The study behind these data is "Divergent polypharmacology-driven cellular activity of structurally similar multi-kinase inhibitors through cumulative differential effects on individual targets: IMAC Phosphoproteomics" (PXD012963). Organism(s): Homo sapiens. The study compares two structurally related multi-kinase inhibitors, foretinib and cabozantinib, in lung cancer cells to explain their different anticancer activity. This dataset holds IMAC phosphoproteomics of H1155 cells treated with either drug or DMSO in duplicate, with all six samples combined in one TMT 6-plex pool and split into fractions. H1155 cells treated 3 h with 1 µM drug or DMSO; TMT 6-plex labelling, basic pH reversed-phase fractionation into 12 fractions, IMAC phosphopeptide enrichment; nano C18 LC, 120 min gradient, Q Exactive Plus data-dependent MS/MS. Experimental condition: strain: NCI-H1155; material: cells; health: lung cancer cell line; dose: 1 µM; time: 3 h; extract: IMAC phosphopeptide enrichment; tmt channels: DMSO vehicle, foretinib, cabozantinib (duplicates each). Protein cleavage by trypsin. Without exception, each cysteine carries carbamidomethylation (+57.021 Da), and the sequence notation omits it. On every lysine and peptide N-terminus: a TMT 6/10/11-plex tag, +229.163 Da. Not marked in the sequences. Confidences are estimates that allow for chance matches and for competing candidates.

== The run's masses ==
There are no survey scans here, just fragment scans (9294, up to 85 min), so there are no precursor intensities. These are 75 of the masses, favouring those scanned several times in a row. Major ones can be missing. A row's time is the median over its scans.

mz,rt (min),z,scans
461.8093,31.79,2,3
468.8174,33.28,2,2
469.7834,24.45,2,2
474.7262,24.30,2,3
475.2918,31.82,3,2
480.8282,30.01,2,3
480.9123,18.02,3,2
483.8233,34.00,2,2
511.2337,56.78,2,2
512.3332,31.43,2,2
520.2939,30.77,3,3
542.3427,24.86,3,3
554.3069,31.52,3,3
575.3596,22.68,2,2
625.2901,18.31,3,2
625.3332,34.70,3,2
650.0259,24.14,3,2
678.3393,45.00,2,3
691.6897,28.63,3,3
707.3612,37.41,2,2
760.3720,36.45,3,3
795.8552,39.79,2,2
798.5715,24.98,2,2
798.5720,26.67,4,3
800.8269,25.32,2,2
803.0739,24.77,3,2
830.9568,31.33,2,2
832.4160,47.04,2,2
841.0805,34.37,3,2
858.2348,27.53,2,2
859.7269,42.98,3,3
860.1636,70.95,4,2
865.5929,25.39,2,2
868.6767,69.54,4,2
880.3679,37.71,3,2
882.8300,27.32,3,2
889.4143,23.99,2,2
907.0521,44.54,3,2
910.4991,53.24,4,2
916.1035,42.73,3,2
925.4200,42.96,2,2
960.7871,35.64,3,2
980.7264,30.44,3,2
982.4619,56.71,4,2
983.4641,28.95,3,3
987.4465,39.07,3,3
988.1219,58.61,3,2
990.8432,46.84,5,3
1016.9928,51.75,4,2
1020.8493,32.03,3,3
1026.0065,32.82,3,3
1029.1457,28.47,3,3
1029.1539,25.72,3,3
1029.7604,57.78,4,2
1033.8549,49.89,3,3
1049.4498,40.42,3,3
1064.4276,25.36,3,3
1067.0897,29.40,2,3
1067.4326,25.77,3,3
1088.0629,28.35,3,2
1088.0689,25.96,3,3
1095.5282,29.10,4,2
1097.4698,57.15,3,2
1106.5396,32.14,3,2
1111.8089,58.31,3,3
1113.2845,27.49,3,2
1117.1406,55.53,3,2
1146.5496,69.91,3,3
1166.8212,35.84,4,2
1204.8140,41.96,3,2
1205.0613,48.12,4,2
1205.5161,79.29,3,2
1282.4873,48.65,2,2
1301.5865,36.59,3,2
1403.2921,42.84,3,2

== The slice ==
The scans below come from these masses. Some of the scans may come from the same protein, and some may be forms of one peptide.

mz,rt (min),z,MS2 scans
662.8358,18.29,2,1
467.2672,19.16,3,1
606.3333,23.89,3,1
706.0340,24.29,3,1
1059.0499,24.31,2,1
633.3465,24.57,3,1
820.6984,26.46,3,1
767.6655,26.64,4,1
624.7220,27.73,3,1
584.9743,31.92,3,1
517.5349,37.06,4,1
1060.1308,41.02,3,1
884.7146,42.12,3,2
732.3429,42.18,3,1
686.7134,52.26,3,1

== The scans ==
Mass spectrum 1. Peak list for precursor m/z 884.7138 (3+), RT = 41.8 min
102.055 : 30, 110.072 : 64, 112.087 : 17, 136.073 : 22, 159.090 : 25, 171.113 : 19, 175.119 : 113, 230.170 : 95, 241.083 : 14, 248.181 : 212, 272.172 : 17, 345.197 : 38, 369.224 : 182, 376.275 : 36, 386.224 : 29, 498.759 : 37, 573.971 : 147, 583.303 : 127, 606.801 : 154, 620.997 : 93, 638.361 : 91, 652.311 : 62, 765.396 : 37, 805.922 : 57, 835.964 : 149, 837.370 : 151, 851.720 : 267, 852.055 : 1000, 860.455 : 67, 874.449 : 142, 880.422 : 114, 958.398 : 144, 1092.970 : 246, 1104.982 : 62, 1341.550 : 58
Explained peaks: 175.119 y1 +R; 272.172 y2 +P; 369.224 y3 +P; 345.197 b1 +D; 652.311 b4 +SGY; 765.396 b5 +I; 880.422 b6 +D; 1341.550 b9 +CWD; 958.398 b14²⁺; 638.361 y6-H3PO4; 498.759 y9-H3PO4²⁺; 606.801 y11-H3PO4²⁺; 837.370 y14-H3PO4²⁺; 1104.982 y19-H3PO4²⁺; 1092.970 b17-H3PO4²⁺; 851.720 precursor-H3PO4³⁺; 102.055 immonium E; 112.087 immonium R-NH3; 136.073 immonium Y; 159.090 immonium W; 230.170 tag ion; 852.055 precursor-H3PO4³⁺ M+1
Peptide call: DSGYIDCWDSERSDSLS(ph)PPR picked at isotope +1 [0.90]; else DSGYIDCWDSERSDS(ph)LSPPR picked at isotope +1 [0.05]
The peaks do not settle the modification site.

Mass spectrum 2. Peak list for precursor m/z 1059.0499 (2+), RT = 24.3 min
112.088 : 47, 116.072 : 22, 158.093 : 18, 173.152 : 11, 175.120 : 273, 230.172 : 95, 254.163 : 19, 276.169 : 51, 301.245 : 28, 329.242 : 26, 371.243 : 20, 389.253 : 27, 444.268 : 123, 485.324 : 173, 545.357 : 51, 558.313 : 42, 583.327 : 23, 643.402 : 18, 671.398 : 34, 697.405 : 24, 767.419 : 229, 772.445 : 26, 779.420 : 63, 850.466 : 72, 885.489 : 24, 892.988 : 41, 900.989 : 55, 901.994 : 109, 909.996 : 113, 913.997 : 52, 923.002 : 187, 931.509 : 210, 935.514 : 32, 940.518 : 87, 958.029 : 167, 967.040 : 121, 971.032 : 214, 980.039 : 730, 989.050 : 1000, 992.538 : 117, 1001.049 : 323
Explained peaks: 175.120 y1 +R; 545.357 y4 +TLR; 329.242 b1 +V; 444.268 b2 +D; 558.313 b3 +N; 671.398 b4 +L; 772.445 b5 +T; 935.514 b6 +Y; 158.093 y1-NH3; 301.245 a1; 643.402 a4; 112.088 immonium R-NH3; 230.172 tag ion
Peptide call: VDNLTYRTS(ph)PDTLRR picked at isotope +1 [0.70]; else VDNLTYRT(ph)SPDTLRR picked at isotope +1 [0.10]
The peaks do not settle the modification site.

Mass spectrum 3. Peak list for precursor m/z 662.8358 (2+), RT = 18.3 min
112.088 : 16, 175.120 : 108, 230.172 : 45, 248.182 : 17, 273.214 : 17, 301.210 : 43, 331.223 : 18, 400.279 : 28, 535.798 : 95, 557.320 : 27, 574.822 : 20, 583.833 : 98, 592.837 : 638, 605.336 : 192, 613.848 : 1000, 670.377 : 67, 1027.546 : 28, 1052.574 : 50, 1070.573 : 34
Explained peaks: 175.120 y1 +R; 331.223 y2 +R; 557.320 y4 +PE; 301.210 b1 +A; 400.279 b2 +V; 670.377 b6-H3PO4; 1052.574 b9-H3PO4; 273.214 a1; 613.848 precursor-H3PO4²⁺; 112.088 immonium R-NH3; 230.172 tag ion
Peptide call: AVSGGS(ph)PERR [0.80]; else AVS(ph)GGSPERR [0.15]
The peaks do not settle the modification site.

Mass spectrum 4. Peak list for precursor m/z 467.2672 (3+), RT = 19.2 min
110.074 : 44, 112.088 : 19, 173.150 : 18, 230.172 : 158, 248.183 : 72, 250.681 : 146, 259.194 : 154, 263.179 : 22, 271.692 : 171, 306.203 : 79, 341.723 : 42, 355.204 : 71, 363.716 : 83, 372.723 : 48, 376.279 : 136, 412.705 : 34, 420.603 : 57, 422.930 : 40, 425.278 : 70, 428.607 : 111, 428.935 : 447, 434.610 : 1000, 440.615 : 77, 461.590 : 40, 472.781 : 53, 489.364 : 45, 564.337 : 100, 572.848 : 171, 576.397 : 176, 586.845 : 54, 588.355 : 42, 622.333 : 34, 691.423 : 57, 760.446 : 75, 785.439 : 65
Explained peaks: 376.279 y1 +K; 489.364 y2 +L; 576.397 y3 +S; 691.423 y4 +D; 271.692 b2²⁺ +RR; 412.705 b4²⁺ +S(ph)D; 760.446 y5-H3PO4; 263.179 b2-NH3²⁺; 306.203 b3-H3PO4²⁺; 363.716 b4-H3PO4²⁺; 434.610 precursor-H3PO4³⁺; 461.590 precursor-NH3³⁺; 112.088 immonium R-NH3; 230.172 tag ion
Peptide call: RRS(ph)DSLK [0.75]; else RRS(ph)DSIK [0.15]
These differ only by I and L, which have the same mass.

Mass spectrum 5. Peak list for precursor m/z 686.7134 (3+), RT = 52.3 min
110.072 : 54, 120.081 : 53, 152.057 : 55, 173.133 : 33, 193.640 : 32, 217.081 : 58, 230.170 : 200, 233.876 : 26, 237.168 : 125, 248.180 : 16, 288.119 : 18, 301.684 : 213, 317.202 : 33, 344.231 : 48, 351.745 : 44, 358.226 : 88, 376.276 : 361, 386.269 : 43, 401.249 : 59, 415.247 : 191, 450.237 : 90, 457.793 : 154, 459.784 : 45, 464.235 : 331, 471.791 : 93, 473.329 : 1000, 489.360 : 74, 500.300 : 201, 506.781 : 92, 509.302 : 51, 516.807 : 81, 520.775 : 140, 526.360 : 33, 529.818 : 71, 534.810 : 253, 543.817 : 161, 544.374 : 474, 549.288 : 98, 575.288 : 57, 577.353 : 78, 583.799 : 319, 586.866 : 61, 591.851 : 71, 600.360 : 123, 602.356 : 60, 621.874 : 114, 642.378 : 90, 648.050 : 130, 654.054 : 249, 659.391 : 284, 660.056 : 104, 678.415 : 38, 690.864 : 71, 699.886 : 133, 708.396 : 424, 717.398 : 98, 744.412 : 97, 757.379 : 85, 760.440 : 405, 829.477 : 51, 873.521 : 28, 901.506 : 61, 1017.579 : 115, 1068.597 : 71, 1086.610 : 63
Explained peaks: 376.276 y1 +K; 473.329 y2 +P; 237.168 y2²⁺; 659.391 y4 +DA; 760.440 y5 +T; 873.521 y6 +I; 1017.579 y8 +GS; 386.269 b1 +R; 193.640 b1²⁺; 464.235 b5²⁺; 520.775 b6²⁺ +L; 549.288 b7²⁺ +G; 757.379 b11²⁺; 602.356 b3-H3PO4; 301.684 b3-H3PO4²⁺; 358.226 b4-H3PO4²⁺; 415.247 b5-H3PO4²⁺; 471.791 b6-H3PO4²⁺; 500.300 b7-H3PO4²⁺; 543.817 b8-H3PO4²⁺; 583.799 b8-H2O²⁺; 600.360 b9-H3PO4²⁺; 690.864 b10-H2O²⁺; 708.396 b11-H3PO4²⁺; 217.081 TD internal; 288.119 TDA internal; 120.081 immonium F; 230.170 tag ion
Peptide call: RFS(ph)LNLGSITDAPK picked at isotope +1 [0.99]

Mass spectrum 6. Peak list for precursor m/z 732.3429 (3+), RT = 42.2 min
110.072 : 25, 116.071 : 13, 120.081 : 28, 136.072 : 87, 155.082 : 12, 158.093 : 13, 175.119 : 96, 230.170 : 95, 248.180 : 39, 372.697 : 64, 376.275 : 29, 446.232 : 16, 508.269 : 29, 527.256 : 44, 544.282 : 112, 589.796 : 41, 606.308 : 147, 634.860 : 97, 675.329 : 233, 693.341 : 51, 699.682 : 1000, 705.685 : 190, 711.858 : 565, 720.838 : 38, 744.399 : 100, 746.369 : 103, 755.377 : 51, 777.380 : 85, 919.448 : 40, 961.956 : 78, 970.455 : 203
Explained peaks: 175.119 y1 +R; 544.282 y5; 744.399 y7 +SL; 508.269 y9²⁺ +RD; 589.796 y10²⁺ +Y; 711.858 y12²⁺ +PF; 606.308 b4; 158.093 y1-NH3; 527.256 y5-NH3; 746.369 y13-H3PO4²⁺; 675.329 b5-H3PO4; 919.448 b7-H3PO4; 720.838 b11-H3PO4²⁺; 777.380 b12-H3PO4²⁺; 961.956 b16-H3PO4²⁺; 699.682 precursor-H3PO4³⁺; 155.082 PG internal; 120.081 immonium F; 230.170 tag ion
Peptide call: GGFDS(ph)PFYRDSLPGSQR [0.99]

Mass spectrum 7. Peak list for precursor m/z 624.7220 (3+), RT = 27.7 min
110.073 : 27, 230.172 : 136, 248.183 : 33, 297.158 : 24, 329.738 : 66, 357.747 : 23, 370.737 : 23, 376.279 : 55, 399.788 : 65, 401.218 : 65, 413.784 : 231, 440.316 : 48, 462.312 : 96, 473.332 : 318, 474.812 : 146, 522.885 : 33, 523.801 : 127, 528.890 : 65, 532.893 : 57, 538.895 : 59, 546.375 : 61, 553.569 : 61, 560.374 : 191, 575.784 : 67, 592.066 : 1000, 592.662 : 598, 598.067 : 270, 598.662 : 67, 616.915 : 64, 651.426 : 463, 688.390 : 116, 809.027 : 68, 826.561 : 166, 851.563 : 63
Explained peaks: 376.279 y1 +K; 473.332 y2 +P; 523.801 y7²⁺; 329.738 b2²⁺ +KA; 826.561 b4 +PA; 413.784 b4²⁺; 462.312 b5²⁺ +P; 560.374 b7²⁺ +PV; 616.915 b8²⁺ +L; 851.563 y6-H3PO4; 474.812 y7-H3PO4²⁺; 651.426 b9-H3PO4²⁺; 592.066 precursor-H3PO4³⁺; 230.172 tag ion
Peptide call: KAPAPPVLS(ph)PK [0.99]

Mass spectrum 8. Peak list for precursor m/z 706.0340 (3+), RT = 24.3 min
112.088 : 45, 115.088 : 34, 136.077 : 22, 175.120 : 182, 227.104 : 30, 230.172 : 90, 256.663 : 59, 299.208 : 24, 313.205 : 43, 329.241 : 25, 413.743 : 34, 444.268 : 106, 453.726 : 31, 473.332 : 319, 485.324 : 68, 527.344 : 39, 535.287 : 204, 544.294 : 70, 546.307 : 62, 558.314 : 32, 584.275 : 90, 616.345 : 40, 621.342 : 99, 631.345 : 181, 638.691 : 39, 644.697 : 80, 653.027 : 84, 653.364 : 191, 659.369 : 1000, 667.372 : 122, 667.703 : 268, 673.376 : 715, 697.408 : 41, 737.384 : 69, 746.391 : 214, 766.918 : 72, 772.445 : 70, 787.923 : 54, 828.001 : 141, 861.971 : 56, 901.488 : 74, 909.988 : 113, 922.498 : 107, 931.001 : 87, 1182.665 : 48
Explained peaks: 175.120 y1 +R; 329.241 b1 +V; 444.268 b2 +D; 558.314 b3 +N; 772.445 b5 +LT; 546.307 b7²⁺ +YR; 527.344 y4-H2O; 787.923 y13-H3PO4²⁺; 631.345 b9-H3PO4²⁺; 737.384 b11-H3PO4²⁺; 922.498 b14-H3PO4²⁺; 673.376 precursor-H3PO4³⁺; 112.088 immonium R-NH3; 136.077 immonium Y; 230.172 tag ion
Peptide call: VDNLTYRTS(ph)PDTLRR [0.50]; else VDNLTYRTSPDT(ph)LRR [0.45]
The peaks do not settle the modification site.

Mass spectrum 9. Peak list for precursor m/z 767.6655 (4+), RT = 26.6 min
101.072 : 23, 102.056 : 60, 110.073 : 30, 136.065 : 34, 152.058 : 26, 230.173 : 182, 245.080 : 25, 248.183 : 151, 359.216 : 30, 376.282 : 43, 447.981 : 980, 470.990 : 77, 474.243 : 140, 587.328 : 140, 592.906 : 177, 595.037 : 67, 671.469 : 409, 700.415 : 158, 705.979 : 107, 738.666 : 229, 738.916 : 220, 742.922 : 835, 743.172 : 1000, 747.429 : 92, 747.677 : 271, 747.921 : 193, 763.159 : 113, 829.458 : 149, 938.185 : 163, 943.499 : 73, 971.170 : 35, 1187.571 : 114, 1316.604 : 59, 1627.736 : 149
Explained peaks: 376.282 y1 +K; 671.469 y6²⁺; 447.981 y6³⁺; 359.216 b1 +E; 474.243 b2 +D; 587.328 b3 +I; 700.415 b4 +L; 829.458 b5 +E; 943.499 b6 +N; 1187.571 b8 +ED; 1316.604 b9 +E; 705.979 y7-H3PO4²⁺; 1627.736 b12-H3PO4; 742.922 precursor-H3PO4⁴⁺; 763.159 precursor-NH3⁴⁺; 245.080 ED internal; 101.072 immonium Q; 102.056 immonium E; 230.173 tag ion; 743.172 precursor-H3PO4⁴⁺ M+1
Peptide call: EDILENEDEQNS(ph)PPKKGK picked at isotope +1 [0.90]

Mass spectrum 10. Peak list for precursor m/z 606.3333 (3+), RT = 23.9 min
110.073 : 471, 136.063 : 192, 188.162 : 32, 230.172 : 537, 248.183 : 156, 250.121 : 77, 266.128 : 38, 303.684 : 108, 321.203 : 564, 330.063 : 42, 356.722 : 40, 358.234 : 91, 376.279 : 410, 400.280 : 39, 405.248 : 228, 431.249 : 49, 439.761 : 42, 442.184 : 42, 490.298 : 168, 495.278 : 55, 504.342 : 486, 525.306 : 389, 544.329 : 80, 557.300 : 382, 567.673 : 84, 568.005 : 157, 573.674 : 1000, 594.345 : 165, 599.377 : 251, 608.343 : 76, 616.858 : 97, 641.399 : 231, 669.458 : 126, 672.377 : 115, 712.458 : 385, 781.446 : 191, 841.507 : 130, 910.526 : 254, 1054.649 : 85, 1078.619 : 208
Explained peaks: 376.279 y1 +K; 504.342 y2 +Q; 641.399 y3 +H; 321.203 y3²⁺; 356.722 y4²⁺ +A; 405.248 y5²⁺ +P; 358.234 b1 +Q; 599.377 b3 +QL; 712.458 b4 +L; 841.507 b5 +E; 439.761 y6-H3PO4²⁺; 910.526 b6-H3PO4; 1078.619 b8-H3PO4; 608.343 b9-H3PO4²⁺; 672.377 b10-H3PO4²⁺; 573.674 precursor-H3PO4³⁺; 266.128 HQ internal; 110.073 immonium H; 230.172 tag ion
Peptide call: QQLLES(ph)PAHQK [0.99]

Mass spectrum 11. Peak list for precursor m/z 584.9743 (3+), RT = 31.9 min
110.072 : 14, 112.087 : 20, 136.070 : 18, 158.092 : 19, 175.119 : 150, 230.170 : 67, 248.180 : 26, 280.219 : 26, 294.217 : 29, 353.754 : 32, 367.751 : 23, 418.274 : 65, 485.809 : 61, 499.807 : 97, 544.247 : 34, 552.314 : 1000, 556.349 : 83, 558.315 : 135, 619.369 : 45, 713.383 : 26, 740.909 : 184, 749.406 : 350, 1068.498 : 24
Explained peaks: 175.119 y1 +R; 294.217 b1²⁺ +K; 367.751 b2²⁺ +F; 418.274 b3²⁺ +T; 499.807 b4²⁺ +Y; 556.349 b5²⁺ +L; 158.092 y1-NH3; 544.247 y5-H3PO4; 619.369 b7-H3PO4²⁺; 740.909 b9-H3PO4²⁺; 552.314 precursor-H3PO4³⁺; 112.087 immonium R-NH3; 230.170 tag ion
Peptide call: KFTYLGS(ph)QDR [0.99]

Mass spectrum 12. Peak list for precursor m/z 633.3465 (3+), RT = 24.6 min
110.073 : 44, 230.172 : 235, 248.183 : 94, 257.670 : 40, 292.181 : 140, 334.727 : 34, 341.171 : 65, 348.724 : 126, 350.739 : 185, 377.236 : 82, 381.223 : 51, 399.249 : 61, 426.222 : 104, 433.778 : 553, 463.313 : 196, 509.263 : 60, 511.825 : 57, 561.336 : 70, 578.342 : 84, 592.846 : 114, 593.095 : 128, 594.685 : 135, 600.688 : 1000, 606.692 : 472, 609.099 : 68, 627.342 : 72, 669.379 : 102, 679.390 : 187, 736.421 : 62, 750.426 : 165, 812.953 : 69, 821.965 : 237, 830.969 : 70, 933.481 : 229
Explained peaks: 463.313 y2 +KS; 578.342 y3 +D; 679.390 y4 +T; 750.426 y5 +A; 257.670 b2²⁺ +QR; 341.171 b3²⁺ +S(ph); 426.222 b5²⁺ +LG; 292.181 b3-H3PO4²⁺; 348.724 b4-H3PO4²⁺; 377.236 b5-H3PO4²⁺; 509.263 b7-H2O²⁺; 561.336 b9-H3PO4²⁺; 669.379 b11-H3PO4²⁺; 600.688 precursor-H3PO4³⁺; 627.342 precursor-H2O³⁺; 230.172 tag ion
Peptide call: QRS(ph)LGPSLATDKS [0.99]

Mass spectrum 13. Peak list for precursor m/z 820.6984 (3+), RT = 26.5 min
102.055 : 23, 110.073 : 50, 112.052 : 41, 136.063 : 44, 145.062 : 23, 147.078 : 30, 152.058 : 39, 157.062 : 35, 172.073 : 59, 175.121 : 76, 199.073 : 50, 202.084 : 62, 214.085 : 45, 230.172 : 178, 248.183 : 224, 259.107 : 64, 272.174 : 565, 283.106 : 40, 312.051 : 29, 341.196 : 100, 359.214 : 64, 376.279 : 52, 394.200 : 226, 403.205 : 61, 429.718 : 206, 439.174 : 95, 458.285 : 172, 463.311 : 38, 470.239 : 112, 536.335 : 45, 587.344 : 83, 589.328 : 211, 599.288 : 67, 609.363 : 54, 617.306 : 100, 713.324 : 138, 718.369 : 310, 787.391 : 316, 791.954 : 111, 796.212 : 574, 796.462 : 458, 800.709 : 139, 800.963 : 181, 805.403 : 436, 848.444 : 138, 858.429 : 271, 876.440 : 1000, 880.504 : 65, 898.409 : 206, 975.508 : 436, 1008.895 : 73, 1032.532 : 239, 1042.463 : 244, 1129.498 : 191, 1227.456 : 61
Explained peaks: 175.121 y1 +R; 272.174 y2 +P; 439.174 y3 +S(ph); 359.214 b1 +E; 458.285 b2 +V; 589.328 b3 +M; 718.369 b4 +E; 805.403 b5 +S; 876.440 b6 +A; 975.508 b7 +V; 1032.532 b8 +G; 341.196 y3-H3PO4; 470.239 y4-H3PO4; 599.288 y5-H3PO4; 713.324 y6-H3PO4; 898.409 y8-H3PO4; 1042.463 y10-H3PO4; 1129.498 y11-H3PO4; 787.391 b5-H2O; 858.429 b6-H2O; 848.444 a6; 145.062 SG internal; 172.073 GN internal; 202.084 NS internal; 259.107 GNS internal; 102.055 immonium E; 230.172 tag ion
Peptide call: EVMESAVGNSSGSGQNEES(ph)PR [0.99]

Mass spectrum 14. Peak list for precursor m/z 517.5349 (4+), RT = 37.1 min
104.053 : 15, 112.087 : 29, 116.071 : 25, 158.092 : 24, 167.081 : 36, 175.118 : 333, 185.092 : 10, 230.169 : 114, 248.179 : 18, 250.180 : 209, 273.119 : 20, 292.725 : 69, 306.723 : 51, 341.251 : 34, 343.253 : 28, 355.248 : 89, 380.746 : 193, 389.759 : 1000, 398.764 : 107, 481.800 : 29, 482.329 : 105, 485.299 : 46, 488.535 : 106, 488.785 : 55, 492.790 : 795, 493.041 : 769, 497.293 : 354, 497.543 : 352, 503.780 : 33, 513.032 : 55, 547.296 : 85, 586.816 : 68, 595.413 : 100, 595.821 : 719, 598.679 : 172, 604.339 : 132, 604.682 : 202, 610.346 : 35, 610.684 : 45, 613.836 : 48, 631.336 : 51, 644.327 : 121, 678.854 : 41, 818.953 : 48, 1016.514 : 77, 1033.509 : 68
Explained peaks: 175.118 y1 +R; 380.746 y4²⁺ +KID; 503.780 y6²⁺ +MD; 547.296 y7²⁺ +S; 595.821 y8²⁺ +P; 343.253 b1 +L; 250.180 b2²⁺ +R; 306.723 b3²⁺ +L; 355.248 b4²⁺ +P; 631.336 b12³⁺; 158.092 y1-NH3; 273.119 y2-NH3; 586.816 y8-H2O²⁺; 678.854 y10-H3PO4²⁺; 482.329 b2-NH3; 595.413 b3-NH3; 389.759 b5-H3PO4²⁺; 481.800 b7-H3PO4²⁺; 492.790 precursor-H3PO4⁴⁺; 513.032 precursor-NH3⁴⁺; 167.081 PS-H2O internal; 185.092 PS internal; 104.053 immonium M; 112.087 immonium R-NH3; 230.169 tag ion; 493.041 precursor-H3PO4⁴⁺ M+1
Peptide call: LRLPS(ph)PSMDKIDR picked at isotope +1 [0.95]

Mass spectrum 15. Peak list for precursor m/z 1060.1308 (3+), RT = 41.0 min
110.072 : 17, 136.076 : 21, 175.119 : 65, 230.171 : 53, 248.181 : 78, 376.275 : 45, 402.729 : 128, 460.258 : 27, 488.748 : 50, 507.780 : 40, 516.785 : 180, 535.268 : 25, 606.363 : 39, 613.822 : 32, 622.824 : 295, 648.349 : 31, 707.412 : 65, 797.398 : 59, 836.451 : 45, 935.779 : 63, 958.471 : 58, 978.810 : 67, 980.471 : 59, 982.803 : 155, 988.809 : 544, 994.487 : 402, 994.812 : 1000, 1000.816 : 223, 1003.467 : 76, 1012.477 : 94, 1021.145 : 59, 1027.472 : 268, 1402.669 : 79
Explained peaks: 175.119 y1 +R; 535.268 y5; 648.349 y6 +I; 402.729 y7²⁺ +R; 516.785 y9²⁺ +LD; 622.824 y11²⁺ +PD; 460.258 b2 +TE; 507.780 y9-H2O²⁺; 613.822 y11-H2O²⁺; 1012.477 y19-H3PO4²⁺; 958.471 b7-H3PO4; 230.171 tag ion
Peptide call: TEARS(ph)SDEENGPPSS(ph)PDLDRIAASMR picked at isotope +1 [0.35]; else TEARSS(ph)DEENGPPSS(ph)PDLDRIAASMR picked at isotope +1 [0.30]; else TEARSSDEENGPPS(ph)S(ph)PDLDRIAASMR picked at isotope +1 [0.10]; else T(ph)EARSSDEENGPPSS(ph)PDLDRIAASMR picked at isotope +1 [0.05]
The peaks do not settle the modification site.

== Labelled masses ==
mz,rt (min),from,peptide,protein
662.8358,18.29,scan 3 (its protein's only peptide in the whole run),AVSGGS(ph)PERR (site uncertain),CCDC120 (rests on one peptide)
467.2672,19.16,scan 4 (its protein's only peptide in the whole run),RRS(ph)DSLK (I or L uncertain),SRSF12 (or a close relative) (rests on one peptide)
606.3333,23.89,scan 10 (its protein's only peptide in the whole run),QQLLES(ph)PAHQK,CAMSAP1 (rests on one peptide)
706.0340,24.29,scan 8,VDNLTYRTS(ph)PDTLRR (site uncertain),SRSF2
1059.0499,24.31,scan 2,VDNLTYRTS(ph)PDTLRR picked at isotope +1 (site uncertain),SRSF2
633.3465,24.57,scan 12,QRS(ph)LGPSLATDKS,TMX1
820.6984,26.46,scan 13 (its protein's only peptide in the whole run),EVMESAVGNSSGSGQNEES(ph)PR,FBXO28 (rests on one peptide)
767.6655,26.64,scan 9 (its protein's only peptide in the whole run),EDILENEDEQNS(ph)PPKKGK picked at isotope +1,PDS5B (rests on one peptide)
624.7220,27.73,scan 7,KAPAPPVLS(ph)PK,EHBP1
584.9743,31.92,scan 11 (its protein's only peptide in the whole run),KFTYLGS(ph)QDR,ZC3HAV1 (rests on one peptide)
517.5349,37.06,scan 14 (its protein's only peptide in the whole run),LRLPS(ph)PSMDKIDR picked at isotope +1,TRIM36 (rests on one peptide)
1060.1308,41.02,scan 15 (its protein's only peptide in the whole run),TEARS(ph)SDEENGPPSS(ph)PDLDRIAASMR picked at isotope +1 (only a guess),"AKT1S1, if the peptide is right (rests on one peptide)"
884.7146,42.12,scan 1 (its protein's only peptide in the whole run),DSGYIDCWDSERSDSLS(ph)PPR picked at isotope +1 (site uncertain),LIMCH1 (rests on one peptide)
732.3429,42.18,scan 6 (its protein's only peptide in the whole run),GGFDS(ph)PFYRDSLPGSQR,TSC1 (rests on one peptide)
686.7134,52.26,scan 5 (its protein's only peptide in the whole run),RFS(ph)LNLGSITDAPK picked at isotope +1,PCLO (rests on one peptide)